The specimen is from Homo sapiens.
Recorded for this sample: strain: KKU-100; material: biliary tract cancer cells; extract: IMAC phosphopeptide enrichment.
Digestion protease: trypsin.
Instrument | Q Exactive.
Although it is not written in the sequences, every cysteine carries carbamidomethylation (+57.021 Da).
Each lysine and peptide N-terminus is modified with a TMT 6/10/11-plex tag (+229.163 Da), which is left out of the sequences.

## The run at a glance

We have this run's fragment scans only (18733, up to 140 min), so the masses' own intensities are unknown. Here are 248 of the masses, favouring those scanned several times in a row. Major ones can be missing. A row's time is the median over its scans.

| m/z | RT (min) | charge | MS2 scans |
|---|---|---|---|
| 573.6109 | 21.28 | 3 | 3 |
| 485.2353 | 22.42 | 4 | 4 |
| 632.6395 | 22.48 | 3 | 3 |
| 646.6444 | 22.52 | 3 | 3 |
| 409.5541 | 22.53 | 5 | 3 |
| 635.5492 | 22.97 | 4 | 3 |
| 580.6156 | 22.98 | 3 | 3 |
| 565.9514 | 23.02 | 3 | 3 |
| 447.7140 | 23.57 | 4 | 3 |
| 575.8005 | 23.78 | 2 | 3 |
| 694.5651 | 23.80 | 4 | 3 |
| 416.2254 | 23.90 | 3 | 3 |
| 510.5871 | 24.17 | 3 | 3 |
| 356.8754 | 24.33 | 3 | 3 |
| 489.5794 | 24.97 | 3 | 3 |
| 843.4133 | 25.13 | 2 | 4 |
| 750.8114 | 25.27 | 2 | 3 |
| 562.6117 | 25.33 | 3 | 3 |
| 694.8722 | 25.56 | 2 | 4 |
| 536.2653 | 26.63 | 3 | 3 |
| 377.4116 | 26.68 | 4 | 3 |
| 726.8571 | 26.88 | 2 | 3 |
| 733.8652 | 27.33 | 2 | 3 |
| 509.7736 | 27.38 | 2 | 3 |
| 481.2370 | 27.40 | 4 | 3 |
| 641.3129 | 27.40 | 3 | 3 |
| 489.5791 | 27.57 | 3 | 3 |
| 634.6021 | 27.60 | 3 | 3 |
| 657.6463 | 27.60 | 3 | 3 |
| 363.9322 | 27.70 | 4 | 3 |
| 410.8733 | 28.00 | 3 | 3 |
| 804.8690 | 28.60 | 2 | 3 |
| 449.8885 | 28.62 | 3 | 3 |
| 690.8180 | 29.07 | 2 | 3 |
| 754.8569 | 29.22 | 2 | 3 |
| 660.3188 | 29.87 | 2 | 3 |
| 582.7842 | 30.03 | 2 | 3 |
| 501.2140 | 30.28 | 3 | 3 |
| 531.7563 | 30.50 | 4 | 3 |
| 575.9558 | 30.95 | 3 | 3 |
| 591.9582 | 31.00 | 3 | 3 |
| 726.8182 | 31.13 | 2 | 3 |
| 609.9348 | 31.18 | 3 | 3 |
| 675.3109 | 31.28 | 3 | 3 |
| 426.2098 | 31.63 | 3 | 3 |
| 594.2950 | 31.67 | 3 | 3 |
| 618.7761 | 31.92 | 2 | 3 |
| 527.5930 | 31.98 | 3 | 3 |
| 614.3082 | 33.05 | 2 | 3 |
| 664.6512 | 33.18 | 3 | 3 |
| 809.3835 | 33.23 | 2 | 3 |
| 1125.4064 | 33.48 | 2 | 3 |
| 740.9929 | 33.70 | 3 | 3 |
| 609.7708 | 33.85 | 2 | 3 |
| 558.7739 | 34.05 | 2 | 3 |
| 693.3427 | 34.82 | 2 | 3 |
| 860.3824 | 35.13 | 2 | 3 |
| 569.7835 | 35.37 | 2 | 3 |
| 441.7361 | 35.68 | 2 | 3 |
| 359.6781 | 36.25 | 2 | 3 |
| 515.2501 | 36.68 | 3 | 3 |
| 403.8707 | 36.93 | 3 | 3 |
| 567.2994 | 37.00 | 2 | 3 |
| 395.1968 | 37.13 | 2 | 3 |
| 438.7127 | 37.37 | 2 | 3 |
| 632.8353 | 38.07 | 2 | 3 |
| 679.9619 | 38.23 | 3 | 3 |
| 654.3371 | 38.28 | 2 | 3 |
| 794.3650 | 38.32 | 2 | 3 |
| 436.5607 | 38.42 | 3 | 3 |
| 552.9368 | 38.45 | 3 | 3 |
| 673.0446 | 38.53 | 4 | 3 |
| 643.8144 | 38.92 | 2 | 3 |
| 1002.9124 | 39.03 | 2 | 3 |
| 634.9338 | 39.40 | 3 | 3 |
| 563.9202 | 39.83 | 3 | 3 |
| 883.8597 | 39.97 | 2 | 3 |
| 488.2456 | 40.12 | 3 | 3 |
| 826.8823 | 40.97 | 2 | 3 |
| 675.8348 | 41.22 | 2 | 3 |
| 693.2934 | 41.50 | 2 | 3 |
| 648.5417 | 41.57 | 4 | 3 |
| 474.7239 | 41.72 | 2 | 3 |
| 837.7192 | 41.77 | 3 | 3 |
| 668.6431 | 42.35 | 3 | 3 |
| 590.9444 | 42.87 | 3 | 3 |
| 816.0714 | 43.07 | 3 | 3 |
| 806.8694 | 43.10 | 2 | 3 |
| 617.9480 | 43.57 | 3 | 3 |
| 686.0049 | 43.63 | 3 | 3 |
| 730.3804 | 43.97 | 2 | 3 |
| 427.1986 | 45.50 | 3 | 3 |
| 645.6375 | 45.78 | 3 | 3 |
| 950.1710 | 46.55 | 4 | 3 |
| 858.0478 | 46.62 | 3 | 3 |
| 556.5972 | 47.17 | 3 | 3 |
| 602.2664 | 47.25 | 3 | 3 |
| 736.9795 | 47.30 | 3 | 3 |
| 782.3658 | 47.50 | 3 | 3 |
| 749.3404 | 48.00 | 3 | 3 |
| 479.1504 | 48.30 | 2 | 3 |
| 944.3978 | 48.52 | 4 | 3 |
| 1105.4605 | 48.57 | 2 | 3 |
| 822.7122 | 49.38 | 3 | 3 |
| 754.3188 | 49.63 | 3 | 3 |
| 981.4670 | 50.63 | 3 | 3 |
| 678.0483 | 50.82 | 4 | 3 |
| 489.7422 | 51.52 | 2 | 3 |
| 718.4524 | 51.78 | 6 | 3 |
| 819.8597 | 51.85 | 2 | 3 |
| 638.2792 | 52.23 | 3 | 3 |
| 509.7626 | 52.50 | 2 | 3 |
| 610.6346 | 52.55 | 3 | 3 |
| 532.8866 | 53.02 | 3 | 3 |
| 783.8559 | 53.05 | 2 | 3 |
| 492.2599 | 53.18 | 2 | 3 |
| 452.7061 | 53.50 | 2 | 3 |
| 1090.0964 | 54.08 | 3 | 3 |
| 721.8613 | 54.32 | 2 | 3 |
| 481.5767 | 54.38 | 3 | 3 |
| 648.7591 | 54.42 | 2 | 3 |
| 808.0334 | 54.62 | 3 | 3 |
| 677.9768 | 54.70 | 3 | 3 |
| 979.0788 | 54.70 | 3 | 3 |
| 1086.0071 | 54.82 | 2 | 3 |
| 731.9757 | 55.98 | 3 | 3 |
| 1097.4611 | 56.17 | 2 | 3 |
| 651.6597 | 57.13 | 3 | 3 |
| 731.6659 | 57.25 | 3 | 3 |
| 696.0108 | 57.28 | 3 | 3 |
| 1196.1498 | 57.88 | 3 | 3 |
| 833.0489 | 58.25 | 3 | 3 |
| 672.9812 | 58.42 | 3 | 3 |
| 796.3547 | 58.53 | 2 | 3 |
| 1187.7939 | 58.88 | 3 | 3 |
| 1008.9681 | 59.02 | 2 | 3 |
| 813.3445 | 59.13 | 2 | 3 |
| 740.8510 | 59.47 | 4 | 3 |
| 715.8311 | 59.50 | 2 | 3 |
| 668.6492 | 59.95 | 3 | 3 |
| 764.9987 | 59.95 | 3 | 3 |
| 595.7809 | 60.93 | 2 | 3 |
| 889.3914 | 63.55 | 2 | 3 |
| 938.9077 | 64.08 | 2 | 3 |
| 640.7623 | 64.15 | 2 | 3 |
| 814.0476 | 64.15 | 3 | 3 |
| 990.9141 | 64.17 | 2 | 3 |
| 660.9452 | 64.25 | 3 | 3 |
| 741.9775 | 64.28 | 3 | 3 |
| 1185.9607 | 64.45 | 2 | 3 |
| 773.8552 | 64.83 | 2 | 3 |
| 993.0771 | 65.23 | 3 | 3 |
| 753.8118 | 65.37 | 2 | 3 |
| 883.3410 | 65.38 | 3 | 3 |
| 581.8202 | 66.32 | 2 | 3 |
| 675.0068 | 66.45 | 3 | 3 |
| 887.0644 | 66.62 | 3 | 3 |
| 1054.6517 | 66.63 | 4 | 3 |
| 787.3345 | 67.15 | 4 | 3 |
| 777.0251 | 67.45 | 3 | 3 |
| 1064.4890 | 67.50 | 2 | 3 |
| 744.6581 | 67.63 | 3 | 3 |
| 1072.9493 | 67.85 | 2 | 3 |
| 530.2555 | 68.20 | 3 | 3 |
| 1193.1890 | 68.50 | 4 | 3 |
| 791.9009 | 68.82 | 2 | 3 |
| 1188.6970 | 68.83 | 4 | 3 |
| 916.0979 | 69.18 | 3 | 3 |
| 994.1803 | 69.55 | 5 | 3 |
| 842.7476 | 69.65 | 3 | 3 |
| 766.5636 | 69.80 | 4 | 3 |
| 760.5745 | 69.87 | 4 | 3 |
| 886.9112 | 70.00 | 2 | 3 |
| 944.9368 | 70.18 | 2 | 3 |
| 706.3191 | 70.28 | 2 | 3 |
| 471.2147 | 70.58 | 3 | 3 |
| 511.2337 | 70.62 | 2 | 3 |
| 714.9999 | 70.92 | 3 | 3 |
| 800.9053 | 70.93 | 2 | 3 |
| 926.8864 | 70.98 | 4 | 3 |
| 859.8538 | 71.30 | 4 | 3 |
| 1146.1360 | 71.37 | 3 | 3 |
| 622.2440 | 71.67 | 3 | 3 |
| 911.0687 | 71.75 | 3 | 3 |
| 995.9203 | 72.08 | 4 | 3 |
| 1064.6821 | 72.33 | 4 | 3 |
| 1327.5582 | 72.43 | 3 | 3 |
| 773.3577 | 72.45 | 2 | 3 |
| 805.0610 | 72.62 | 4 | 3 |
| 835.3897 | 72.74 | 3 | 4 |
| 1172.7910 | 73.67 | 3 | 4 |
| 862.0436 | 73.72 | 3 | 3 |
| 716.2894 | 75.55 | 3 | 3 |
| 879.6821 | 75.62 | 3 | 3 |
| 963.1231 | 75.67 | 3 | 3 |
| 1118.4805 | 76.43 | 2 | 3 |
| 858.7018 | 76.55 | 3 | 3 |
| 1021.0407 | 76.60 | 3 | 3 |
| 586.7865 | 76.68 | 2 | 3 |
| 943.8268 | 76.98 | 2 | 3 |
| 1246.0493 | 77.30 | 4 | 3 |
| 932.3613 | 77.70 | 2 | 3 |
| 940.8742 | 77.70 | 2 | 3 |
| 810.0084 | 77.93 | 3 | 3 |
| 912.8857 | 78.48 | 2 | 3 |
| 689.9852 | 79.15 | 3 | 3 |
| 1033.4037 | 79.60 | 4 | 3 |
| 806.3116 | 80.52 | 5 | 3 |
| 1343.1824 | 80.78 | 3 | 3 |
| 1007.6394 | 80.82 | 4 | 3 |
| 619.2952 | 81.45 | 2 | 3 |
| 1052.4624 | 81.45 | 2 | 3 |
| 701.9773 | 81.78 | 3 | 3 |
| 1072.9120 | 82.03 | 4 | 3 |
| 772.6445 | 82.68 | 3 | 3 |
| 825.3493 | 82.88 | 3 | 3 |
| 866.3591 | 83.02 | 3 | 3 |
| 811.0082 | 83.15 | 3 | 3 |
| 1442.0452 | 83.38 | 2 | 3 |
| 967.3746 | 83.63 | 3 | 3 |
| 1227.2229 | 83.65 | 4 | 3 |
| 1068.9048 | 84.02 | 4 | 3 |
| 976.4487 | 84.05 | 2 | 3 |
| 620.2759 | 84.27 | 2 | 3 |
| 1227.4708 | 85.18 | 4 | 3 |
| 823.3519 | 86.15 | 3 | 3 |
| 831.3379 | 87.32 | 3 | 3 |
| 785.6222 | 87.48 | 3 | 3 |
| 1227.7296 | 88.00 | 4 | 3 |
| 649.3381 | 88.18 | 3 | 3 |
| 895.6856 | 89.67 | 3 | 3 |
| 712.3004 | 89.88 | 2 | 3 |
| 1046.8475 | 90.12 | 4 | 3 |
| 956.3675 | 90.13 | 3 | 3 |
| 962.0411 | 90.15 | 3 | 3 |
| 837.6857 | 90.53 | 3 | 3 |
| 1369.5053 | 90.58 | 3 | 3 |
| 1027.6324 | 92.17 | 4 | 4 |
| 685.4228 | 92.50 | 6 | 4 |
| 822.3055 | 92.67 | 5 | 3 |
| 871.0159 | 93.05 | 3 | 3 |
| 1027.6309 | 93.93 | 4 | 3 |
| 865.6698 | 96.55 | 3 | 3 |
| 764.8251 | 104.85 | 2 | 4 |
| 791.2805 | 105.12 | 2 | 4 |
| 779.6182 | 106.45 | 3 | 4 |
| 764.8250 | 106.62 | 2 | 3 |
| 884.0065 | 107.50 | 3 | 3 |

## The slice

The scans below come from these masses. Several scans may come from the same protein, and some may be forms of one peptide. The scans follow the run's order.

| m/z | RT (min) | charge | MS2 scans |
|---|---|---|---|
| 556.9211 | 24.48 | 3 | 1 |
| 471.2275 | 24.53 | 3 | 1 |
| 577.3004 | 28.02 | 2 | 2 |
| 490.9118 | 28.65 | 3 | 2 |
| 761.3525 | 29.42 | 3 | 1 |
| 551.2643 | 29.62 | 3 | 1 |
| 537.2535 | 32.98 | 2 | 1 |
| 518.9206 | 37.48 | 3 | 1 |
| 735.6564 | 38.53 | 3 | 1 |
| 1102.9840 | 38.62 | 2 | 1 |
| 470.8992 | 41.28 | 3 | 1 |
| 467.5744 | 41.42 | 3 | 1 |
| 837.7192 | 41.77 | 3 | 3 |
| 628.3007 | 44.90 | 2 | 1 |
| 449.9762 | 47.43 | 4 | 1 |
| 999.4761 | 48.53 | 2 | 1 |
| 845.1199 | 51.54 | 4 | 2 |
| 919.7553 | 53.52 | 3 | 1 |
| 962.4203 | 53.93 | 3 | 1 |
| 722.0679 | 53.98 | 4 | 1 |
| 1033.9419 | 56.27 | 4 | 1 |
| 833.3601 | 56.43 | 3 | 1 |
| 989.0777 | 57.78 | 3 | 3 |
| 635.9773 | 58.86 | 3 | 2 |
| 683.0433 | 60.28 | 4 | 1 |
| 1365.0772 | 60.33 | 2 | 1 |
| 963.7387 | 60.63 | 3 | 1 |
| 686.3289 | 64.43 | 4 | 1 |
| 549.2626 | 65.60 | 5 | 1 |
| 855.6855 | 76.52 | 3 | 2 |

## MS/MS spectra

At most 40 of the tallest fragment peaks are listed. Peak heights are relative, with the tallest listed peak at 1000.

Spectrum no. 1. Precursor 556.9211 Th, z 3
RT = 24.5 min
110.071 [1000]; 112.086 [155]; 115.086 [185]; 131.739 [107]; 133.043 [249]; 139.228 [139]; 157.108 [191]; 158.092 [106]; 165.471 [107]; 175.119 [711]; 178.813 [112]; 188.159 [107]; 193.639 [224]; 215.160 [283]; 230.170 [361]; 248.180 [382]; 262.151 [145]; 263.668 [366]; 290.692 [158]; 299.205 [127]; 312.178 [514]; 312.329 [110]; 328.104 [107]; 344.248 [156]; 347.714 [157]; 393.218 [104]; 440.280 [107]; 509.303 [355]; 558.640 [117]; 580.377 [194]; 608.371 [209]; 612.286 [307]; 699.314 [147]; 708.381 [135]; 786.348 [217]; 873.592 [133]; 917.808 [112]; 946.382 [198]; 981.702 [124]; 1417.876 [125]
Peptide matches: {"RAS(+79.97)VCSSGGGEHR": "confident, 99%"}
What each peak is: y1 175.12 | y2 312.18 | y6 612.29 | y7 699.31 | y8 786.35 | y9 946.38 | b1²⁺ 193.64 | y1-H2O 157.11 | y1-NH3 158.09 | b2-NH3 440.28 | b3-H3PO4²⁺ 263.67 | b5-H3PO4²⁺ 393.22 | imm(H) 110.07 | imm(R-NH3) 112.09 | imm(C(cam)) 133.04 | cleaved tag 230.17

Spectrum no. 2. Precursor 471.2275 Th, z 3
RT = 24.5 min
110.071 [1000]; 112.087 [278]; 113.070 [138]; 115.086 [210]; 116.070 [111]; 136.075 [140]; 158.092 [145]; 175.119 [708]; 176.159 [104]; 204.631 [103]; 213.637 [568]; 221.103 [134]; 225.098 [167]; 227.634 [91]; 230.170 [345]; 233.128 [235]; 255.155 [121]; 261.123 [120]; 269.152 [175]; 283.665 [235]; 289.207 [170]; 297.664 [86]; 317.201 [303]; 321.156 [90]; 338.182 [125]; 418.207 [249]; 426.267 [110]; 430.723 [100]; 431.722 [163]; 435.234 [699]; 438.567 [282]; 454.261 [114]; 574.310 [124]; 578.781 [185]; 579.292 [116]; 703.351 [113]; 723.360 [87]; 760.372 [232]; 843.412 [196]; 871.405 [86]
Peptide matches: {"SHT(+79.97)GERPYR": "confident, 99%"}
What each peak is: y1 175.12 | y2 338.18 | y3 435.23 | b1 317.20 | b2 454.26 | b2²⁺ 227.63 | y1-NH3 158.09 | y2-NH3 321.16 | y3-NH3 418.21 | y4-NH3 574.31 | y5-NH3 703.35 | y6-NH3 760.37 | y7-H3PO4²⁺ 430.72 | b3-H3PO4²⁺ 269.15 | b4-H3PO4²⁺ 297.66 | b5-H3PO4 723.36 | a1 289.21 | a2 426.27 | parent-H3PO4³⁺ 438.57 | int(PY-CO) 233.13 | int(PY) 261.12 | imm(H) 110.07 | imm(R-NH3) 112.09 | imm(Y) 136.08 | cleaved tag 230.17

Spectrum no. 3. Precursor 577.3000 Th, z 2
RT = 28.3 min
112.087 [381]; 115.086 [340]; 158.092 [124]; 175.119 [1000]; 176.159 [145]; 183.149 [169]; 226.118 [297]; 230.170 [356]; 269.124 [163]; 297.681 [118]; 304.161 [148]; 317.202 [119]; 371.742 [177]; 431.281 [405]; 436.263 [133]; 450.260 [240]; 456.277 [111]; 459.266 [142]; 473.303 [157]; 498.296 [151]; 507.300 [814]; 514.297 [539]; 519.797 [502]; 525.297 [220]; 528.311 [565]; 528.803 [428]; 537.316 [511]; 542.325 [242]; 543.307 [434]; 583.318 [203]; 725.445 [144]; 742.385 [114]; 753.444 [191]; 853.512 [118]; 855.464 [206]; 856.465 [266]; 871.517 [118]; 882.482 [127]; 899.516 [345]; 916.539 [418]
Peptide matches: {"SRS(+79.97)PIER": "confident, 99%"}
What each peak is: y1 175.12 | y2 304.16 | y4 514.30 | b1 317.20 | b2 473.30 | y1-NH3 158.09 | y5-H3PO4 583.32 | b2-NH3 456.28 | b3-H3PO4 542.33 | parent-H3PO4²⁺ 528.31 | imm(R-NH3) 112.09 | cleaved tag 230.17

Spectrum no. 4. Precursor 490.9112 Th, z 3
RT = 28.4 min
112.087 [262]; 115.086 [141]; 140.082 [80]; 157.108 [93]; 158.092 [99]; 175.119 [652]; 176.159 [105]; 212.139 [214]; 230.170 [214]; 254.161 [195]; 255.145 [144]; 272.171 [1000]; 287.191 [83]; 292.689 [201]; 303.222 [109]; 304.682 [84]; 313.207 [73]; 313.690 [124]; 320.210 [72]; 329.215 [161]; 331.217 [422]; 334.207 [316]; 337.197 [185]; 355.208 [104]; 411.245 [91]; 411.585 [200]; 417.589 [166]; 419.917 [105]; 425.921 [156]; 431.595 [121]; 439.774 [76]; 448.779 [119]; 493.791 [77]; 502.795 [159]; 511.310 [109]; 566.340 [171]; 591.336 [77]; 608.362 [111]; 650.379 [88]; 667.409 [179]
Peptide matches: {"TPRT(+79.97)PRT(+79.97)PR": "confident, 99%"}
What each peak is: y1 175.12 | y2 272.17 | b1 331.22 | b3²⁺ 292.69 | y1-H2O 157.11 | y1-NH3 158.09 | y2-H2O 254.16 | y2-NH3 255.15 | y3-H3PO4 355.21 | y4-H3PO4 511.31 | y5-H3PO4 608.36 | y5-H3PO4²⁺ 304.68 | b4-H3PO4 667.41 | b4-H3PO4²⁺ 334.21 | a1 303.22 | imm(R-NH3) 112.09 | cleaved tag 230.17

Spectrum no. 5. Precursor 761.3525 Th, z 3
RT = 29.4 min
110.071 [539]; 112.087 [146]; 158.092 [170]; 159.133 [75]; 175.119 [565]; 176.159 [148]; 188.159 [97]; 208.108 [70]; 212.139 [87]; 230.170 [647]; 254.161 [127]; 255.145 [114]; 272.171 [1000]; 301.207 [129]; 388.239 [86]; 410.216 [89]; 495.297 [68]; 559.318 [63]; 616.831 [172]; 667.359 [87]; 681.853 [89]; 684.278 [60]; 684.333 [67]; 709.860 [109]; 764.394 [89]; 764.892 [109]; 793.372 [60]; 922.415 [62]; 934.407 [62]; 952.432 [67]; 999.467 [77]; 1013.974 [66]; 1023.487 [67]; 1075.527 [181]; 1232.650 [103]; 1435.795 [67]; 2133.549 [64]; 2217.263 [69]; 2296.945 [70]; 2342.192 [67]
Peptide matches: {"ASKNEEDEGHSNSS(+79.97)PR": "likely, 75%", "ASKNEEDEGHS(+79.97)NSSPR": "unlikely, 10%"}
The peaks do not settle the modification site.
What each peak is, taking the likeliest candidate: y1 175.12 | y2 272.17 | b1 301.21 | b2 388.24 | b6²⁺ 559.32 | b7 1232.65 | b7²⁺ 616.83 | b9²⁺ 709.86 | y1-NH3 158.09 | y2-H2O 254.16 | y2-NH3 255.15 | imm(H) 110.07 | imm(R-NH3) 112.09 | cleaved tag 230.17

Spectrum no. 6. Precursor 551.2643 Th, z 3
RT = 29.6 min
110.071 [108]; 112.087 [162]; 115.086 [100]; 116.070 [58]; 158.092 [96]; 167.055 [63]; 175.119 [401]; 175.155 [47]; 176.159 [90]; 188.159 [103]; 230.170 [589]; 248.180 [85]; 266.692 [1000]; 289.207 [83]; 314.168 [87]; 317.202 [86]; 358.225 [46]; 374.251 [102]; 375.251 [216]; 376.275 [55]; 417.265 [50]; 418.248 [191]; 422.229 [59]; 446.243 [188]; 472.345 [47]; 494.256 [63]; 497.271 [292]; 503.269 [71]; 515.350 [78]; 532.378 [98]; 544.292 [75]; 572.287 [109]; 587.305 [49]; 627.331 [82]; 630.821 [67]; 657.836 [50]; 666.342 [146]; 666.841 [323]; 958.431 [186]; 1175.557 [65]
Peptide matches: {"SEGS(+79.97)M(+15.99)STDKR": "likely, 75%", "SEGSM(+15.99)S(+79.97)TDKR": "unlikely, 15%", "SEGSM(+15.99)ST(+79.97)DKR": "unlikely, 5%"}
The peaks do not settle the modification site.
What each peak is, taking the likeliest candidate: y1 175.12 | y2 532.38 | y2²⁺ 266.69 | y5²⁺ 418.25 | b1 317.20 | b2 446.24 | b3 503.27 | y1-NH3 158.09 | y2-NH3 515.35 | b4-H3PO4 572.29 | a1 289.21 | imm(R-NH3) 112.09 | cleaved tag 230.17

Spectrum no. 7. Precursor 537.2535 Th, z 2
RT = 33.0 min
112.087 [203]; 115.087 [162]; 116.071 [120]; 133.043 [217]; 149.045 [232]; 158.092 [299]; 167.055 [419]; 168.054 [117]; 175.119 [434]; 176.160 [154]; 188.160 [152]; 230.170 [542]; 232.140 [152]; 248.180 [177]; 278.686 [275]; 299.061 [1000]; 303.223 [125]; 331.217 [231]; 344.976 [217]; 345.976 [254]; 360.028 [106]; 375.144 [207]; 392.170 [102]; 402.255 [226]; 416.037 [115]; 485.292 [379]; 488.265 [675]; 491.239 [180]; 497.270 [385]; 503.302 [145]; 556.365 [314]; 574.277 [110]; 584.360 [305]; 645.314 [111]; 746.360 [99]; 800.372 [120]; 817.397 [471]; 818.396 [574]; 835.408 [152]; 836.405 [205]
Peptide matches: {"TAT(+79.97)VCGR": "confident, 99%"}
What each peak is: y1 175.12 | y2 232.14 | y3 392.17 | y4 491.24 | b1 331.22 | b2 402.26 | y1-NH3 158.09 | y3-NH3 375.14 | y5-H3PO4 574.28 | y6-H3PO4 645.31 | b3-H3PO4 485.29 | b4-H3PO4 584.36 | a1 303.22 | parent-H3PO4²⁺ 488.27 | imm(R-NH3) 112.09 | imm(C(cam)) 133.04 | cleaved tag 230.17

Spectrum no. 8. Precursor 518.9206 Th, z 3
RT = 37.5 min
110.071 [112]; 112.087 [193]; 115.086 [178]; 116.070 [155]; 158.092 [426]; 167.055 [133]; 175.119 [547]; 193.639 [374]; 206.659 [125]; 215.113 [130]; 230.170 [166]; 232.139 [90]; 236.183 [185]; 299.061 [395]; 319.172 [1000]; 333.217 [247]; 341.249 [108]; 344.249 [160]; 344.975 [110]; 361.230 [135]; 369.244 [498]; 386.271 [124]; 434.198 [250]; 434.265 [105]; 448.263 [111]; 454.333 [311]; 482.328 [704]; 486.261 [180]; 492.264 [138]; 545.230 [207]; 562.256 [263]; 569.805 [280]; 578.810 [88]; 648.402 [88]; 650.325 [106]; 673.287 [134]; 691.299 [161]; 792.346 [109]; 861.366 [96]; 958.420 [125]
Peptide matches: {"RLPS(+79.97)TEQDSGR": "confident, 99%"}
What each peak is: y1 175.12 | y2 232.14 | y3 319.17 | y4 434.20 | y5 562.26 | y6 691.30 | y7 792.35 | b1 386.27 | b1²⁺ 193.64 | y1-NH3 158.09 | y2-NH3 215.11 | y5-NH3 545.23 | y6-H2O 673.29 | y8-H3PO4 861.37 | y9-H3PO4 958.42 | b2-NH3 482.33 | b4-H3PO4²⁺ 333.22 | b6-H3PO4²⁺ 448.26 | b8-H3PO4²⁺ 569.81 | parent-H3PO4³⁺ 486.26 | imm(R-NH3) 112.09 | cleaved tag 230.17

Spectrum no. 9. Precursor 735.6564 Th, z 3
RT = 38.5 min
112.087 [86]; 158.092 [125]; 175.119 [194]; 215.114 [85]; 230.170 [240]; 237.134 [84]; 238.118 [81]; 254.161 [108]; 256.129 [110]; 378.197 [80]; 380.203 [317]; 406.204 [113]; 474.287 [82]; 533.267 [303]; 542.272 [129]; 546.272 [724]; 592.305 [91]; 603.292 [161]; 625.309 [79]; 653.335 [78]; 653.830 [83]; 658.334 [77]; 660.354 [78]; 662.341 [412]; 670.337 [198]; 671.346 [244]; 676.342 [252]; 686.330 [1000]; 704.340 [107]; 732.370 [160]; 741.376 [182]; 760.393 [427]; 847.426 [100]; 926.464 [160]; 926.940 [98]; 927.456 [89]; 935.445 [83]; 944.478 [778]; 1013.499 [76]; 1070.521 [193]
Peptide matches: {"GGSDGT(+79.97)PRGS(+79.97)PSPASVSSGR": "confident, 98%"}
What each peak is: y1 175.12 | y4 406.20 | y6 592.31 | y8 760.39 | y9 847.43 | y10 944.48 | b4 546.27 | b5 603.29 | y1-NH3 158.09 | y2-NH3 215.11 | y10-H2O 926.46 | y10-NH3 927.46 | y11-H3PO4 1013.50 | y12-H3PO4 1070.52 | y14-H3PO4²⁺ 662.34 | b6-H3PO4 686.33 | int(SPA-H2O) 238.12 | int(PR) 254.16 | int(SPA) 256.13 | imm(R-NH3) 112.09 | cleaved tag 230.17

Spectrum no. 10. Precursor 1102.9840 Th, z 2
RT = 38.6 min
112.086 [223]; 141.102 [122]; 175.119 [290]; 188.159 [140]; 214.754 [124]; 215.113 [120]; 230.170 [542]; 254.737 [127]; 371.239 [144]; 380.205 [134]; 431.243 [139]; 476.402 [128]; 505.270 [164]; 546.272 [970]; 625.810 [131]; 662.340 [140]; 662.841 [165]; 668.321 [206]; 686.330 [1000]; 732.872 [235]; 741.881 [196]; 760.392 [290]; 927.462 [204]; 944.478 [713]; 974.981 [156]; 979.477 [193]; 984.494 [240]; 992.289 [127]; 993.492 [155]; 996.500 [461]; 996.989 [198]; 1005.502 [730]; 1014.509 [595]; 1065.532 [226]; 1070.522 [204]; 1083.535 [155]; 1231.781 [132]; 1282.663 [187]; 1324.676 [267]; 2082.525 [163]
Same neutral mass as scan 9, at another charge and at about the same time. Shared peaks include scan 9's b4, y1, y8 and y10.
Peptide matches: {"GGSDGT(+79.97)PRGS(+79.97)PSPASVSSGR": "likely, 80%", "GGSDGT(+79.97)PRGSPS(+79.97)PASVSSGR": "unlikely, 5%"}
The peaks do not settle the modification site.
What each peak is, taking the likeliest candidate: y1 175.12 | y5 505.27 | y8 760.39 | y10 944.48 | b3 431.24 | b4 546.27 | y2-NH3 215.11 | y12-H3PO4 1070.52 | y14-H3PO4²⁺ 662.34 | b6-H3PO4 686.33 | b9-H3PO4 996.50 | imm(R-NH3) 112.09 | cleaved tag 230.17 | y14-H3PO4²⁺ isotope 662.84

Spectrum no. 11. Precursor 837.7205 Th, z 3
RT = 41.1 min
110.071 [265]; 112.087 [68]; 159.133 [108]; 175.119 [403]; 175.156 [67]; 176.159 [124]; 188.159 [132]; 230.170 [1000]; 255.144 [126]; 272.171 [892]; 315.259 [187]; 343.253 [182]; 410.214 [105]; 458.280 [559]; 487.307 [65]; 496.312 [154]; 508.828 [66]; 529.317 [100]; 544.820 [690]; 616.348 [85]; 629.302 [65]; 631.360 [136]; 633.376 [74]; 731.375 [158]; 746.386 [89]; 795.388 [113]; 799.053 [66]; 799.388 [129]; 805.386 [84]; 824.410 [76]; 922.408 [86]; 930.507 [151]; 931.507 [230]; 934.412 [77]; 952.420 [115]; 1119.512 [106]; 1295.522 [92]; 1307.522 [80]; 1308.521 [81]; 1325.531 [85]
Peptide matches: {"IDASKNEEDEGHSNSS(+79.97)PR selected as M+1": "possible, 60%", "IDASKNEEDEGHS(+79.97)NSSPR selected as M+1": "unlikely, 10%", "IDASKNEEDEGHSNS(+79.97)SPR selected as M+1": "unlikely, 5%"}
The peaks do not settle the modification site.
What each peak is, taking the likeliest candidate: y1 175.12 | y2 272.17 | b1 343.25 | b2 458.28 | b3 529.32 | b4 616.35 | b5²⁺ 487.31 | y2-NH3 255.14 | y6-H3PO4 629.30 | y9-H3PO4 952.42 | y12-H3PO4 1325.53 | a1 315.26 | int(DASK) 631.36 | imm(H) 110.07 | imm(R-NH3) 112.09 | cleaved tag 230.17

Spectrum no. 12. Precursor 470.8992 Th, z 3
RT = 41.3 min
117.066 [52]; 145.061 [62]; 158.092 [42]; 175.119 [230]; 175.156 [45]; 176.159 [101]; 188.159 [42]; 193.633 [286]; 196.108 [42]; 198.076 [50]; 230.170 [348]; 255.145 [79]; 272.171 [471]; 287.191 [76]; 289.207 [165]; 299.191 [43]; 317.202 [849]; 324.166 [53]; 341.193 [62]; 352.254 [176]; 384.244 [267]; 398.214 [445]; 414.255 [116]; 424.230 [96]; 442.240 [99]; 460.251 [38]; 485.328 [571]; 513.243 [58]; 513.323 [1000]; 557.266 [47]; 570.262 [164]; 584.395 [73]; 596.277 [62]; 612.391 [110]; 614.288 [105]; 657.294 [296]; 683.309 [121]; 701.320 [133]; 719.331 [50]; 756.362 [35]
Peptide matches: {"SPVVSGDTS(+79.97)PR": "confident, 98%"}
What each peak is: y1 175.12 | y2 272.17 | b1 317.20 | b2 414.26 | b3 513.32 | b4 612.39 | y1-NH3 158.09 | y2-NH3 255.15 | y3-H3PO4 341.19 | y4-H3PO4 442.24 | y5-H3PO4 557.27 | y6-H3PO4 614.29 | y7-H3PO4 701.32 | a1 289.21 | a3 485.33 | a4 584.40 | int(SG-CO) 117.07 | int(SG) 145.06 | cleaved tag 230.17

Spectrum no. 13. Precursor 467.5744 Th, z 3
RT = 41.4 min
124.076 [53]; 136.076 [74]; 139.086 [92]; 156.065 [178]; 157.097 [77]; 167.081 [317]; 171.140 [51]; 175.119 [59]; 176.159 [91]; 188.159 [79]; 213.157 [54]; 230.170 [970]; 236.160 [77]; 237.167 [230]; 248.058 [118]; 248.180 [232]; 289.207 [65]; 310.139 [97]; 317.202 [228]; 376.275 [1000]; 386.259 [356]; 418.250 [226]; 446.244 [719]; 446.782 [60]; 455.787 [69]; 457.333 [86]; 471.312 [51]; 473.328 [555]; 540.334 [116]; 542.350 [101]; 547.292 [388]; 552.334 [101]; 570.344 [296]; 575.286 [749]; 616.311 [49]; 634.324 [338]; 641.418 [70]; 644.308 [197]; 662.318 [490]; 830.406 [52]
Peptide matches: {"SEESVS(+79.97)PK": "confident, 99%"}
What each peak is: y1 376.28 | y2 473.33 | y2²⁺ 237.17 | b1 317.20 | b2 446.24 | b3 575.29 | b4 662.32 | y3-H3PO4 542.35 | y4-H3PO4 641.42 | b4-H2O 644.31 | b6-H3PO4 830.41 | a1 289.21 | a2 418.25 | a3 547.29 | a4 634.32 | cleaved tag 230.17

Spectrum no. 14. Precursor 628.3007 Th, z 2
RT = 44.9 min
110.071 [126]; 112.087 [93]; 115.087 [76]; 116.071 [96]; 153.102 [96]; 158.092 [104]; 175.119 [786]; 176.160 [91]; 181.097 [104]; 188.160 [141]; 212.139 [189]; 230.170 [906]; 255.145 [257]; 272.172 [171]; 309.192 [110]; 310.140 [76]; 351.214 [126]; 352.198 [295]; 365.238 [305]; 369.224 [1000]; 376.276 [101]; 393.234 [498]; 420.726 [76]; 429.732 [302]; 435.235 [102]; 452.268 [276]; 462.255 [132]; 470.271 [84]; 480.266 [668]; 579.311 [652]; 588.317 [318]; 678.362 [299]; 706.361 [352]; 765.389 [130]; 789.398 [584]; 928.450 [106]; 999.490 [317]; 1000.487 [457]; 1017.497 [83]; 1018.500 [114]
Peptide matches: {"YSPET(+79.97)PPR": "confident, 99%"}
What each peak is: y1 175.12 | y2 272.17 | y3 369.22 | b1 393.23 | b2 480.27 | b4 706.36 | y1-NH3 158.09 | y2-NH3 255.15 | y3-H2O 351.21 | y3-NH3 352.20 | y6-H3PO4 678.36 | y7-H3PO4 765.39 | b2-H2O 462.26 | b5-H3PO4 789.40 | a1 365.24 | a2 452.27 | parent-H3PO4²⁺ 579.31 | imm(R-NH3) 112.09 | cleaved tag 230.17

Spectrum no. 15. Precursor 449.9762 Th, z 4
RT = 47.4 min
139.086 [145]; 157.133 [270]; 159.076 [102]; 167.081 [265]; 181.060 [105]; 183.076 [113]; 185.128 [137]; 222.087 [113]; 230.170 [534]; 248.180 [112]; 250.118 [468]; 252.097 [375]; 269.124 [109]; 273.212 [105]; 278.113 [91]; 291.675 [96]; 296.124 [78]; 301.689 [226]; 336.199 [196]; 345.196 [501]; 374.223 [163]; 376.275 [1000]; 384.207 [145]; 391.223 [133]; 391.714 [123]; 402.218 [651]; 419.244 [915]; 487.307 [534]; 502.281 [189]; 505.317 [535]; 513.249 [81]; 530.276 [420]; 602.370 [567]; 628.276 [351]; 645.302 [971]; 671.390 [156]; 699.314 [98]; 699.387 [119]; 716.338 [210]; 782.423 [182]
Peptide matches: {"DGQDAIAQS(+79.97)PEK": "confident, 99%"}
What each peak is: y1 376.28 | y2 505.32 | y3 602.37 | y3²⁺ 301.69 | b1 345.20 | b2 402.22 | b3 530.28 | b4 645.30 | b5 716.34 | y2-H2O 487.31 | y4-H3PO4 671.39 | y4-H3PO4²⁺ 336.20 | b2-H2O 384.21 | b3-NH3 513.25 | b4-NH3 628.28 | b5-NH3 699.31 | a2 374.22 | a3 502.28 | int(AI-CO) 157.13 | int(AI) 185.13 | cleaved tag 230.17

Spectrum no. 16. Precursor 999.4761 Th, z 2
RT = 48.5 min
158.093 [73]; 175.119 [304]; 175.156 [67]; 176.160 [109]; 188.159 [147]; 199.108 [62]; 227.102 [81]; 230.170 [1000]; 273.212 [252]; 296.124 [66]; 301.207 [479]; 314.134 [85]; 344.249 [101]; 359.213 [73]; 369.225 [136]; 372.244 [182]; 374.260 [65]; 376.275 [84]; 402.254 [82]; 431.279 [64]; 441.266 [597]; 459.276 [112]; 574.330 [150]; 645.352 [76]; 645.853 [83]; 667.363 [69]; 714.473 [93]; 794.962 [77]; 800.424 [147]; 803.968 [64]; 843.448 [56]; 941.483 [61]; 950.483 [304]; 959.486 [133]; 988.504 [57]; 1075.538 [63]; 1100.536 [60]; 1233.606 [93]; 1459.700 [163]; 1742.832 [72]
Peptide matches: {"AAS(+79.97)PESASSTPESLQAR": "confident, 99%"}
What each peak is: y1 175.12 | y5 574.33 | y7 800.42 | y9 988.50 | y10 1075.54 | y12 1233.61 | y14 1459.70 | b1 301.21 | b2 372.24 | y1-NH3 158.09 | b3-H3PO4 441.27 | b5-H3PO4 667.36 | b10-H3PO4 1100.54 | a1 273.21 | a2 344.25 | parent-H3PO4²⁺ 950.48 | int(TP) 199.11 | int(PE) 227.10 | int(PES-H2O) 296.12 | int(PES) 314.13 | cleaved tag 230.17

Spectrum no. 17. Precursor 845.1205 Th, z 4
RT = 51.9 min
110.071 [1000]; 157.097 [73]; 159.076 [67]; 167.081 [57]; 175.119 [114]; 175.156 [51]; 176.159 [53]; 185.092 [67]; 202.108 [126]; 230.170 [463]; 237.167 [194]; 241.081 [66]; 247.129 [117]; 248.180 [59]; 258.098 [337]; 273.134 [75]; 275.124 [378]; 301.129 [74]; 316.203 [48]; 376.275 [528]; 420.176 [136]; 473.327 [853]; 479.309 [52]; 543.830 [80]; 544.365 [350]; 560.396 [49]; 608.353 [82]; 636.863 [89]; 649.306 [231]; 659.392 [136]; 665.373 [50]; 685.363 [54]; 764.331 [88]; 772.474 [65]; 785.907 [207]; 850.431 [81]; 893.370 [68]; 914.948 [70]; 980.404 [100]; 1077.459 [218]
Peptide matches: {"EKLQEEGGGS(+79.97)DEEETGSPSEDGMQSAR": "probable, 95%"}
What each peak is: y1 175.12 | y6 649.31 | y7 764.33 | y8 893.37 | y9 980.40 | y10 1077.46 | b4²⁺ 479.31 | b5²⁺ 543.83 | b6²⁺ 608.35 | b7²⁺ 636.86 | b8²⁺ 665.37 | b9-NH3²⁺ 685.36 | b11-H3PO4²⁺ 785.91 | b12-H3PO4²⁺ 850.43 | b13-H3PO4²⁺ 914.95 | cleaved tag 230.17

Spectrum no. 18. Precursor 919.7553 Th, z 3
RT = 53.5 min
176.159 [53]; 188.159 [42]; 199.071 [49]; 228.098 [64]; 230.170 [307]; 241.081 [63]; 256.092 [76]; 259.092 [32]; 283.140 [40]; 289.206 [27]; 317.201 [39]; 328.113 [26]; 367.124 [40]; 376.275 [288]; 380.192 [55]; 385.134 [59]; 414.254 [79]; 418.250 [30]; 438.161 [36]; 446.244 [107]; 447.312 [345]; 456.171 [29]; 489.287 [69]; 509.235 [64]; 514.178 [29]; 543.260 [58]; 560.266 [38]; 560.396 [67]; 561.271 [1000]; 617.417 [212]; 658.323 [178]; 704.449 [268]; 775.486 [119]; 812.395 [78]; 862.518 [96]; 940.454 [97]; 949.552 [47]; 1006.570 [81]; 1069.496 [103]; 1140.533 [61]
Peptide matches: {"SEDPPGQEAGS(+79.97)EEEGSSASGLAK": "confident, 98%"}
What each peak is: y1 376.28 | y2 447.31 | y3 560.40 | y4 617.42 | y5 704.45 | y6 775.49 | y7 862.52 | y8 949.55 | y9 1006.57 | b1 317.20 | b2 446.24 | b3 561.27 | b4 658.32 | b6 812.40 | b7 940.45 | b8 1069.50 | b9 1140.53 | b3-H2O 543.26 | a1 289.21 | a2 418.25 | int(EE-H2O) 241.08 | int(EE) 259.09 | int(PGQ) 283.14 | int(PPGQ) 380.19 | int(PPGQE) 509.24 | cleaved tag 230.17

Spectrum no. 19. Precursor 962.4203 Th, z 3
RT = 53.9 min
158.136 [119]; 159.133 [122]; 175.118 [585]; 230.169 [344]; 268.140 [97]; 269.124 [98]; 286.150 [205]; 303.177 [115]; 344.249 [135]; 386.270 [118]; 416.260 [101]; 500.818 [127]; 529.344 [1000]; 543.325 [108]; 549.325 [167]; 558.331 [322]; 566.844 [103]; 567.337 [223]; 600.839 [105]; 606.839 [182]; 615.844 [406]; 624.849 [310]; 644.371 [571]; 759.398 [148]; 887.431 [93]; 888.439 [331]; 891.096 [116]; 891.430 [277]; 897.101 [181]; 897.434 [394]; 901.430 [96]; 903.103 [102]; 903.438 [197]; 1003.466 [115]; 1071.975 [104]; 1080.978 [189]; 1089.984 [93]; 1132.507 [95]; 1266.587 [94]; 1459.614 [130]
Peptide matches: {"RKTSS(+79.97)DDES(+79.97)EEDEDDLLQR": "likely, 65%", "RKTS(+79.97)SDDES(+79.97)EEDEDDLLQR": "unlikely, 15%", "RKT(+79.97)SSDDES(+79.97)EEDEDDLLQR": "unlikely, 15%"}
The peaks do not settle the modification site.
What each peak is, taking the likeliest candidate: y1 175.12 | y2 303.18 | y3 416.26 | y4 529.34 | y5 644.37 | y6 759.40 | y7 888.44 | y8 1003.47 | y9 1132.51 | b1 386.27 | y2-NH3 286.15 | y12-H3PO4 1459.61 | b5-H3PO4²⁺ 500.82 | b6-H3PO4²⁺ 558.33 | b7-H3PO4²⁺ 615.84 | cleaved tag 230.17

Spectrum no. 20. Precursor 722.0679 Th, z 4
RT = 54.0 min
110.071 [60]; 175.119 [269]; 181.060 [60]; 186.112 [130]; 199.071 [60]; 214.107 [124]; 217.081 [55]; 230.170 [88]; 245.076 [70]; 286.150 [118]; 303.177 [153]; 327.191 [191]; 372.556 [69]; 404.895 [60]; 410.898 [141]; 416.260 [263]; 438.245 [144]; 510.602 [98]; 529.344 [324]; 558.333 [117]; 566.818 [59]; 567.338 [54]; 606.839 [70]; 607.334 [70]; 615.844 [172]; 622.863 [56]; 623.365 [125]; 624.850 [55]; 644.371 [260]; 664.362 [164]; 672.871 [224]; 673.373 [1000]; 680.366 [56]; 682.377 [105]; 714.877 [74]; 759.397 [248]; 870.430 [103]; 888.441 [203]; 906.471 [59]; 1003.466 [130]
Peptide matches: {"RKTS(+79.97)SDDES(+79.97)EEDEDDLLQR": "possible, 40%", "RKTSS(+79.97)DDES(+79.97)EEDEDDLLQR": "unlikely, 35%", "RKT(+79.97)SSDDES(+79.97)EEDEDDLLQR": "unlikely, 25%"}
The peaks do not settle the modification site.
What each peak is, taking the likeliest candidate: y1 175.12 | y2 303.18 | y3 416.26 | y4 529.34 | y5 644.37 | y6 759.40 | y7 888.44 | y8 1003.47 | y2-NH3 286.15 | y7-H2O 870.43 | b6-H3PO4²⁺ 558.33 | b7-H3PO4²⁺ 615.84 | b8-H3PO4²⁺ 680.37 | int(DE-CO) 217.08 | int(DE) 245.08 | cleaved tag 230.17

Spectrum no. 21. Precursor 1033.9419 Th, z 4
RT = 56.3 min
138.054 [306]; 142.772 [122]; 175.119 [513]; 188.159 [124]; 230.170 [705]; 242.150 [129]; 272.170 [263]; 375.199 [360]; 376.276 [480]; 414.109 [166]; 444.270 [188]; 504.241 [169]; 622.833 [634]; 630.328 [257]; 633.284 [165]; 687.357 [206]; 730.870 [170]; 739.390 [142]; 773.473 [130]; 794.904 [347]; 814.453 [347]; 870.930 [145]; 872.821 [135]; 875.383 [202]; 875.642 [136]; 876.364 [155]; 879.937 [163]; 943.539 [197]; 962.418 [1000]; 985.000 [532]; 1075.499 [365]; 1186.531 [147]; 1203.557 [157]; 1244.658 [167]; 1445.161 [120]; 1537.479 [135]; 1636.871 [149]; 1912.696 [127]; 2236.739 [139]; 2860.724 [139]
Peptide matches: {"KGNENQDESQTS(+79.97)ASS(+79.97)CDETEIQISNQEEAER selected as M+1": "unlikely, 15%", "KGNENQDESQTS(+79.97)ASSCDET(+79.97)EIQISNQEEAER selected as M+1": "unlikely, 15%", "KGNENQDESQTS(+79.97)AS(+79.97)SCDETEIQISNQEEAER selected as M+1": "unlikely, 10%", "KGNENQDESQT(+79.97)SASS(+79.97)CDETEIQISNQEEAER selected as M+1": "unlikely, 10%"}
The peaks do not settle the modification site.
What each peak is, taking the likeliest candidate: y1 175.12 | y3 375.20 | y4 504.24 | y5 633.28 | y7 875.38 | y8 962.42 | y9 1075.50 | y10 1203.56 | b4²⁺ 444.27 | b7 1244.66 | b7²⁺ 622.83 | b8²⁺ 687.36 | b9²⁺ 730.87 | b10²⁺ 794.90 | y10-NH3 1186.53 | b12-H3PO4²⁺ 879.94 | int(IQ) 242.15 | cleaved tag 230.17

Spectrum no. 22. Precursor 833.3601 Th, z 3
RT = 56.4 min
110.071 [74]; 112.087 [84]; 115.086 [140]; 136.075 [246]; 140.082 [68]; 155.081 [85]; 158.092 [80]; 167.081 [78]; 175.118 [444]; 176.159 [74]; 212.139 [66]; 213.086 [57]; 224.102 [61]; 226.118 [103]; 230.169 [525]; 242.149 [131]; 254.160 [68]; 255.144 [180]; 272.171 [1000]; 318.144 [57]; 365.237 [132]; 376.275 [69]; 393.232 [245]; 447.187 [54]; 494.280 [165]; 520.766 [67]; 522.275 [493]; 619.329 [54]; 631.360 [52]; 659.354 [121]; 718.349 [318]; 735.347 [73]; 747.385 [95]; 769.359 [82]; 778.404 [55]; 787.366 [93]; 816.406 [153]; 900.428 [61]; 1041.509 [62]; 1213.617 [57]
Peptide matches: {"YEPQS(+79.97)PGYEPRS(+79.97)PGYEPR": "probable, 85%", "YEPQSPGY(+79.97)EPRS(+79.97)PGYEPR": "unlikely, 10%"}
The peaks do not settle the modification site.
What each peak is, taking the likeliest candidate: y1 175.12 | y2 272.17 | y6 718.35 | b1 393.23 | b2 522.28 | b3 619.33 | b4 747.39 | y1-NH3 158.09 | y2-H2O 254.16 | y2-NH3 255.14 | y7-H3PO4 787.37 | y9-H3PO4²⁺ 520.77 | b5-H3PO4 816.41 | a1 365.24 | a2 494.28 | int(PG) 155.08 | int(PQ) 226.12 | int(PGY) 318.14 | int(PGYE) 447.19 | imm(R-NH3) 112.09 | imm(Y) 136.08 | cleaved tag 230.17

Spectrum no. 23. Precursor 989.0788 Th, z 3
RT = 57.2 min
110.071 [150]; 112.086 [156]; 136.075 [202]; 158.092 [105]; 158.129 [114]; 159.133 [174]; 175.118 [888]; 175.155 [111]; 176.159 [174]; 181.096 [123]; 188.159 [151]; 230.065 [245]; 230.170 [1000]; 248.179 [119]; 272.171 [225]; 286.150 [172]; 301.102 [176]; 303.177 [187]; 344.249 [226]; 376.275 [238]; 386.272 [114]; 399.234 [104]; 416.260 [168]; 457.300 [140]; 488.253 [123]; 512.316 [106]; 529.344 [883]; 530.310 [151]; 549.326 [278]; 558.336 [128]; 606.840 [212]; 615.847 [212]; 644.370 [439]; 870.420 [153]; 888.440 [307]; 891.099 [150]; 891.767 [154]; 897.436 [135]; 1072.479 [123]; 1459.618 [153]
Peptide matches: {"RKTS(+79.97)S(+79.97)DDES(+79.97)EEDEDDLLQR": "likely, 70%", "RKT(+79.97)SS(+79.97)DDES(+79.97)EEDEDDLLQR": "unlikely, 20%"}
The peaks do not settle the modification site.
What each peak is, taking the likeliest candidate: y1 175.12 | y2 303.18 | y3 416.26 | y4 529.34 | y5 644.37 | y7 888.44 | b1 386.27 | y1-NH3 158.09 | y2-NH3 286.15 | y3-NH3 399.23 | y4-NH3 512.32 | y12-H3PO4 1459.62 | b4-H3PO4²⁺ 457.30 | imm(R-NH3) 112.09 | cleaved tag 230.17

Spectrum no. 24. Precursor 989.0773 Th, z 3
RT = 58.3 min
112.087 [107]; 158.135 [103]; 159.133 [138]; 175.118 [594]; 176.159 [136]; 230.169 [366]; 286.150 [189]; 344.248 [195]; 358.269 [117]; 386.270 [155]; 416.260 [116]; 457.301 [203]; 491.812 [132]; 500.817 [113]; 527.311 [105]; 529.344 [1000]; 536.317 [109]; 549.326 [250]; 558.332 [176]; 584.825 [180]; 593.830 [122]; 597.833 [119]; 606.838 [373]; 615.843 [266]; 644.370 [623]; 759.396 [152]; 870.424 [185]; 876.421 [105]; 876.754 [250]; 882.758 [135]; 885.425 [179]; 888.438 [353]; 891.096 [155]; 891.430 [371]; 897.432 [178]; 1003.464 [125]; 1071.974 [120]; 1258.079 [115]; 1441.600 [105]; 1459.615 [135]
Peptide matches: unidentified

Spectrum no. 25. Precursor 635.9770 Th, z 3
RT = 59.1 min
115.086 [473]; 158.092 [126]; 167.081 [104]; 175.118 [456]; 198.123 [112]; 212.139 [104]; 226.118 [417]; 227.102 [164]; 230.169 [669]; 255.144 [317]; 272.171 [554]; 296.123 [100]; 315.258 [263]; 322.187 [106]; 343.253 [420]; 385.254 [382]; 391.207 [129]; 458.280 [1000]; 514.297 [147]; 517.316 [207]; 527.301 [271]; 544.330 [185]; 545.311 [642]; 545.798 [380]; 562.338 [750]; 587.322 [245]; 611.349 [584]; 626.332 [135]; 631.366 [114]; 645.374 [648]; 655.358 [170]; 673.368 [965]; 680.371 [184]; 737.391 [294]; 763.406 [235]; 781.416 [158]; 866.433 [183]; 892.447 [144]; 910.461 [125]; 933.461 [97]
Peptide matches: {"LDSQPQETS(+79.97)PELPR": "probable, 95%"}
What each peak is: y1 175.12 | y2 272.17 | y3 385.25 | y4 514.30 | y5 611.35 | b1 343.25 | b2 458.28 | b3 545.31 | b4 673.37 | y1-NH3 158.09 | y2-NH3 255.14 | y6-H3PO4 680.37 | y7-H3PO4 781.42 | y8-H3PO4 910.46 | b3-H2O 527.30 | b4-H2O 655.36 | a1 315.26 | a3 517.32 | a4 645.37 | int(QP-CO) 198.12 | int(QP) 226.12 | int(PE) 227.10 | cleaved tag 230.17

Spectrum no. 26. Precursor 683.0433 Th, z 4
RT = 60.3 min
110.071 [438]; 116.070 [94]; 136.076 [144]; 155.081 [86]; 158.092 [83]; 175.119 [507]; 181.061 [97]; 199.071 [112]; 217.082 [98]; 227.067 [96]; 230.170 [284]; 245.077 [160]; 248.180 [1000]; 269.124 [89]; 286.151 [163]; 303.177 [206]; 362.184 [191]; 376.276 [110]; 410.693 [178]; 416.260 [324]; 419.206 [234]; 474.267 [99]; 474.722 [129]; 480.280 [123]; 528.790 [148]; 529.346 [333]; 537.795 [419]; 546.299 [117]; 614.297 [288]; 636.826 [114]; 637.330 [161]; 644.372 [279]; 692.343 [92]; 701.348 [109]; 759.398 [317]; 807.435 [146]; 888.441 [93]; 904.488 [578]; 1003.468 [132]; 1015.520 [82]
Peptide matches: {"KTS(+79.97)SDDES(+79.97)EEDEDDLLQR": "unlikely, 35%", "KTSS(+79.97)DDES(+79.97)EEDEDDLLQR": "unlikely, 35%", "KT(+79.97)SSDDES(+79.97)EEDEDDLLQR": "unlikely, 25%"}
The peaks do not settle the modification site.
What each peak is, taking the likeliest candidate: y1 175.12 | y2 303.18 | y3 416.26 | y4 529.35 | y5 644.37 | y6 759.40 | y7 888.44 | y8 1003.47 | y1-NH3 158.09 | y2-NH3 286.15 | b5-H3PO4²⁺ 480.28 | b6-H3PO4²⁺ 537.80 | cleaved tag 230.17

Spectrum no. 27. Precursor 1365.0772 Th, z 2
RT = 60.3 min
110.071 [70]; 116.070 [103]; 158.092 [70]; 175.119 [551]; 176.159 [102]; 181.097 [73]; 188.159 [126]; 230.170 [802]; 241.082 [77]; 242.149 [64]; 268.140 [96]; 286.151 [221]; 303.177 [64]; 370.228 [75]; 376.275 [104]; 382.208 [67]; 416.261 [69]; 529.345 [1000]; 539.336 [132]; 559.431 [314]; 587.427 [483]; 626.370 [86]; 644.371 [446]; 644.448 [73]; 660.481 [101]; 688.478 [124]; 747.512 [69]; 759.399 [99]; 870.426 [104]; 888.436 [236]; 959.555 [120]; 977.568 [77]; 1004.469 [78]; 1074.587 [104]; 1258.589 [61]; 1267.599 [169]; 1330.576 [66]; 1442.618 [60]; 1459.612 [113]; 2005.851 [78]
Peptide matches: {"KTSS(+79.97)DDES(+79.97)EEDEDDLLQR": "likely, 65%", "KTS(+79.97)SDDES(+79.97)EEDEDDLLQR": "unlikely, 30%"}
The peaks do not settle the modification site.
What each peak is, taking the likeliest candidate: y1 175.12 | y2 303.18 | y3 416.26 | y4 529.35 | y5 644.37 | y6 759.40 | y7 888.44 | b1 587.43 | b2 688.48 | y1-NH3 158.09 | y2-NH3 286.15 | y7-H2O 870.43 | y11-H3PO4 1330.58 | y12-H3PO4 1459.61 | b5-H3PO4 959.56 | b6-H3PO4 1074.59 | a1 559.43 | a2 660.48 | a3 747.51 | int(LQ) 242.15 | cleaved tag 230.17

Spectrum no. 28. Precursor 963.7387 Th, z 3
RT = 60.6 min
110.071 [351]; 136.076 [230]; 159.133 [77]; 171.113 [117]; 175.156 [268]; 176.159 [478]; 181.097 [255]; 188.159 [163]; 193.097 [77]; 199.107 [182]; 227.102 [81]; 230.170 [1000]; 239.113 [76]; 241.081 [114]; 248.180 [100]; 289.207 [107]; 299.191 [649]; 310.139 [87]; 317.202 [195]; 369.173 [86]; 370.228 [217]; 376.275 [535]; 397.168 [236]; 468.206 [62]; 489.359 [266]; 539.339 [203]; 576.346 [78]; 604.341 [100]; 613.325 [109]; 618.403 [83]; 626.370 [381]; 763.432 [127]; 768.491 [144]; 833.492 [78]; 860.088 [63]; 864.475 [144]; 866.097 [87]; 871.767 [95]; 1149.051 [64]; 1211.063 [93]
Peptide matches: {"S(+79.97)PGY(+79.97)ESESSRYES(+79.97)QNTELK": "unlikely, 15%", "S(+79.97)PGY(+79.97)ES(+79.97)ESSRYESQNTELK": "unlikely, 10%", "S(+79.97)PGY(+79.97)ESES(+79.97)SRYESQNTELK": "unlikely, 10%", "S(+79.97)PGY(+79.97)ESESS(+79.97)RYESQNTELK": "unlikely, 10%"}
The peaks do not settle the modification site.
What each peak is, taking the likeliest candidate: y1 376.28 | y2 489.36 | y3 618.40 | y5 833.49 | b1 397.17 | a1 369.17 | imm(Y) 136.08 | cleaved tag 230.17

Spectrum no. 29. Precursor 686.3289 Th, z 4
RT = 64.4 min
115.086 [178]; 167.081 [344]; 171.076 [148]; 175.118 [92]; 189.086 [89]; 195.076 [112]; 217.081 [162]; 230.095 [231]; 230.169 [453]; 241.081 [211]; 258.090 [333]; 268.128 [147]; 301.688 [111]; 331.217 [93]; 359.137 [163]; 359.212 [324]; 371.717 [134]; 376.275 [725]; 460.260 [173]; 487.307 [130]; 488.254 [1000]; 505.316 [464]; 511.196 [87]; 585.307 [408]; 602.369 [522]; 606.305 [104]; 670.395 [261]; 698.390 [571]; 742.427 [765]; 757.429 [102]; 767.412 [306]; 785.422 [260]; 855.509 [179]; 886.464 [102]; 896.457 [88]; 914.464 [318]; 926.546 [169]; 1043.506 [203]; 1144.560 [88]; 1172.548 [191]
Peptide matches: {"EEPLSEEEPCTSTAIAS(+79.97)PEK": "confident, 99%"}
What each peak is: y1 376.28 | y2 505.32 | y3 602.37 | y3²⁺ 301.69 | b1 359.21 | b2 488.25 | b3 585.31 | b4 698.39 | b5 785.42 | b6 914.46 | b7 1043.51 | b8 1172.55 | y2-H2O 487.31 | y5-H3PO4 742.43 | y5-H3PO4²⁺ 371.72 | y6-H3PO4 855.51 | y7-H3PO4 926.55 | b5-H2O 767.41 | b6-H2O 896.46 | a1 331.22 | a2 460.26 | a4 670.40 | a5 757.43 | a6 886.46 | a8 1144.56 | int(TS-H2O) 171.08 | int(TS) 189.09 | int(SE) 217.08 | int(PC-CO) 230.10 | int(PC) 258.09 | int(PCT) 359.14 | cleaved tag 230.17

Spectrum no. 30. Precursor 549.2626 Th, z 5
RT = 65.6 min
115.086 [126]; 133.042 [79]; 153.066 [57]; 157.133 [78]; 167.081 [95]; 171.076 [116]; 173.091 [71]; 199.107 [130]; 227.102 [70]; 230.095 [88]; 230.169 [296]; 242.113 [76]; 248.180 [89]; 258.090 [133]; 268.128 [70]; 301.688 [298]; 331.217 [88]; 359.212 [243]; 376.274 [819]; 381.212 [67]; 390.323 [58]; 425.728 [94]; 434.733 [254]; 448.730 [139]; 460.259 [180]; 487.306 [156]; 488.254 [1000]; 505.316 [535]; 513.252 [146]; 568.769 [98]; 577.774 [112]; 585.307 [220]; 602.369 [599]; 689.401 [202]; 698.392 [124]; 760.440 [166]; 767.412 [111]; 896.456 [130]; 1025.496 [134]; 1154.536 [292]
Same neutral mass as scan 29, at another charge. A modification may sit on another residue here, which would move the fragments between the two sites. Shared peaks include that scan's b1, b2, b3, b4, y1, y2, y3 and y3²⁺.
Peptide matches: {"EEPLS(+79.97)EEEPCTSTAIASPEK": "confident, 99%"}
What each peak is: y1 376.27 | y2 505.32 | y3 602.37 | y3²⁺ 301.69 | y4 689.40 | y5 760.44 | b1 359.21 | b2 488.25 | b3 585.31 | b4 698.39 | y2-H2O 487.31 | b5-H3PO4 767.41 | b6-H3PO4 896.46 | b7-H3PO4 1025.50 | b8-H3PO4 1154.54 | a1 331.22 | a2 460.26 | int(TA) 173.09 | int(EP-CO) 199.11 | int(EP) 227.10 | int(PC-CO) 230.10 | int(PC) 258.09 | imm(C(cam)) 133.04 | cleaved tag 230.17

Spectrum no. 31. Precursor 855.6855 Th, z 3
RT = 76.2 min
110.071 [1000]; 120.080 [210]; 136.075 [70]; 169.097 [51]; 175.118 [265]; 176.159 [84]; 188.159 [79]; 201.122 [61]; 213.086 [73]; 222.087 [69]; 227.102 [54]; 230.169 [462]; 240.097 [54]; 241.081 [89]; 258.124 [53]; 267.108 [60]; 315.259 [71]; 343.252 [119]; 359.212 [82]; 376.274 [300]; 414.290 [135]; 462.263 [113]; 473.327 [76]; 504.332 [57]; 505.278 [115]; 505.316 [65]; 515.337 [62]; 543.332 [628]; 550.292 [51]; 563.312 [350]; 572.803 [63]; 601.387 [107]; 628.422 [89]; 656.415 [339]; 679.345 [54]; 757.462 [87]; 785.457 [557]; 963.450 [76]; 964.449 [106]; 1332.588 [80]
Peptide matches: {"LAEIEHSS(+79.97)TES(+79.97)S(+79.97)FDSTLSR": "unlikely, 20%", "LAEIEHSST(+79.97)ES(+79.97)S(+79.97)FDSTLSR": "unlikely, 15%", "LAEIEHSS(+79.97)T(+79.97)ESS(+79.97)FDSTLSR": "unlikely, 10%", "LAEIEHSS(+79.97)T(+79.97)ES(+79.97)SFDSTLSR": "unlikely, 10%"}
The peaks do not settle the modification site.
What each peak is, taking the likeliest candidate: y1 175.12 | y5 563.31 | b1 343.25 | b2 414.29 | b3 543.33 | b4 656.42 | b5 785.46 | b7²⁺ 505.28 | a1 315.26 | a3 515.34 | a4 628.42 | a5 757.46 | int(LS) 201.12 | int(EH) 267.11 | imm(H) 110.07 | imm(F) 120.08 | cleaved tag 230.17

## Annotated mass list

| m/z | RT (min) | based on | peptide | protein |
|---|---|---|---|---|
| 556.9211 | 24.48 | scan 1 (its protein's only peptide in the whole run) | RAS(+79.97)VCSSGGGEHR | FHOD3 (rests on one peptide) |
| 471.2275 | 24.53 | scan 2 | SHT(+79.97)GERPYR | ZNF768 (or a close relative) |
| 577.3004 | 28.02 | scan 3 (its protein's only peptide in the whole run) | SRS(+79.97)PIER | VGLL4 (rests on one peptide) |
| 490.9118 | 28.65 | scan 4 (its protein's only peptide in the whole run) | TPRT(+79.97)PRT(+79.97)PR | MED13 (or a close relative) (rests on one peptide) |
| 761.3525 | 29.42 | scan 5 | ASKNEEDEGHSNSS(+79.97)PR (site uncertain) | HNRNPD |
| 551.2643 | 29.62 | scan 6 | SEGS(+79.97)M(+15.99)STDKR (site uncertain) | SLTM |
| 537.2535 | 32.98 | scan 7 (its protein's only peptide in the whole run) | TAT(+79.97)VCGR | CDC42EP2 (rests on one peptide) |
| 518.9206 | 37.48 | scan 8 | RLPS(+79.97)TEQDSGR | HIVEP1 |
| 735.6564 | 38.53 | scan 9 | GGSDGT(+79.97)PRGS(+79.97)PSPASVSSGR | ARAF |
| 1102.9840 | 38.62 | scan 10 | GGSDGT(+79.97)PRGS(+79.97)PSPASVSSGR (site uncertain) | ARAF |
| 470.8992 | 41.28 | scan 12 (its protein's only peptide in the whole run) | SPVVSGDTS(+79.97)PR | MAPT (rests on one peptide) |
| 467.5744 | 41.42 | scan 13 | SEESVS(+79.97)PK | HIVEP1 |
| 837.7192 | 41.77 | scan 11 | IDASKNEEDEGHSNSS(+79.97)PR selected as M+1 (uncertain) | HNRNPD, if the peptide is right |
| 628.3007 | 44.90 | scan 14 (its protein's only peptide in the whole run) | YSPET(+79.97)PPR | RGPD5 (or a close relative) (rests on one peptide) |
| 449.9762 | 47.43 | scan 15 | DGQDAIAQS(+79.97)PEK | SLTM |
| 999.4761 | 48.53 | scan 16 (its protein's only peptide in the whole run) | AAS(+79.97)PESASSTPESLQAR | CENPT (rests on one peptide) |
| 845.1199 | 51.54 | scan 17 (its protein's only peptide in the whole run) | EKLQEEGGGS(+79.97)DEEETGSPSEDGMQSAR | PWP1 (rests on one peptide) |
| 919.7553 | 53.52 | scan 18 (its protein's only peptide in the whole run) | SEDPPGQEAGS(+79.97)EEEGSSASGLAK | CLUH (rests on one peptide) |
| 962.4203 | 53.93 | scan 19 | RKTSS(+79.97)DDES(+79.97)EEDEDDLLQR (site uncertain) | UTP18 |
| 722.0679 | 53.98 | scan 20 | RKTS(+79.97)SDDES(+79.97)EEDEDDLLQR (site uncertain) | UTP18 |
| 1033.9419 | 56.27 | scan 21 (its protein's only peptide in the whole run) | KGNENQDESQTS(+79.97)ASS(+79.97)CDETEIQISNQEEAER selected as M+1 (only a guess) | NUSAP1, if the peptide is right (rests on one peptide) |
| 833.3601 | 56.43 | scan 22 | YEPQS(+79.97)PGYEPRS(+79.97)PGYEPR (site uncertain) | ZNF768 |
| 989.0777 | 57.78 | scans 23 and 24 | RKTS(+79.97)S(+79.97)DDES(+79.97)EEDEDDLLQR (site uncertain) | UTP18 |
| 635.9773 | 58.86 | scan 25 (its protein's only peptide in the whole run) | LDSQPQETS(+79.97)PELPR | TRAFD1 (rests on one peptide) |
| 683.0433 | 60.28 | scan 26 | KTS(+79.97)SDDES(+79.97)EEDEDDLLQR (site uncertain) | UTP18 |
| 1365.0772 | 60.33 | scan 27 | KTSS(+79.97)DDES(+79.97)EEDEDDLLQR (site uncertain) | UTP18 |
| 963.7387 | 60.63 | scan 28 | S(+79.97)PGY(+79.97)ESESSRYES(+79.97)QNTELK (only a guess) | ZNF768, if the peptide is right |
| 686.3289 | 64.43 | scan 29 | EEPLSEEEPCTSTAIAS(+79.97)PEK | NOP58 |
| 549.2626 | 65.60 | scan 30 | EEPLS(+79.97)EEEPCTSTAIASPEK | NOP58 |
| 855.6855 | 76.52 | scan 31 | LAEIEHSS(+79.97)TES(+79.97)S(+79.97)FDSTLSR (only a guess) | HIVEP1, if the peptide is right |

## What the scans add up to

- Scans 2 and 22: 2 peptides of Zinc finger protein 768 (ZNF768, Q9H5H4). These scans cover residues 121-138 and 478-486 of its 540 residues. 1 of the peptides could also come from a close relative. Scan 28 may belong here too.
- Scans 6 and 15: 2 peptides of SAFB-like transcription modulator (SLTM, Q9NWH9). These scans cover residues 281-292 and 885-894 of its 1034 residues.
- Scans 8 and 13: 2 peptides of Zinc finger protein 40 (HIVEP1, P15822). These scans cover residues 125-132 and 695-705 of its 2718 residues. Scan 31 may belong here too.
- Scans 19, 20, 23, 26 and 27: 2 peptides of U3 small nucleolar RNA-associated protein 18 homolog (UTP18, Q9Y5J1). These scans cover residues 202-220 of its 556 residues.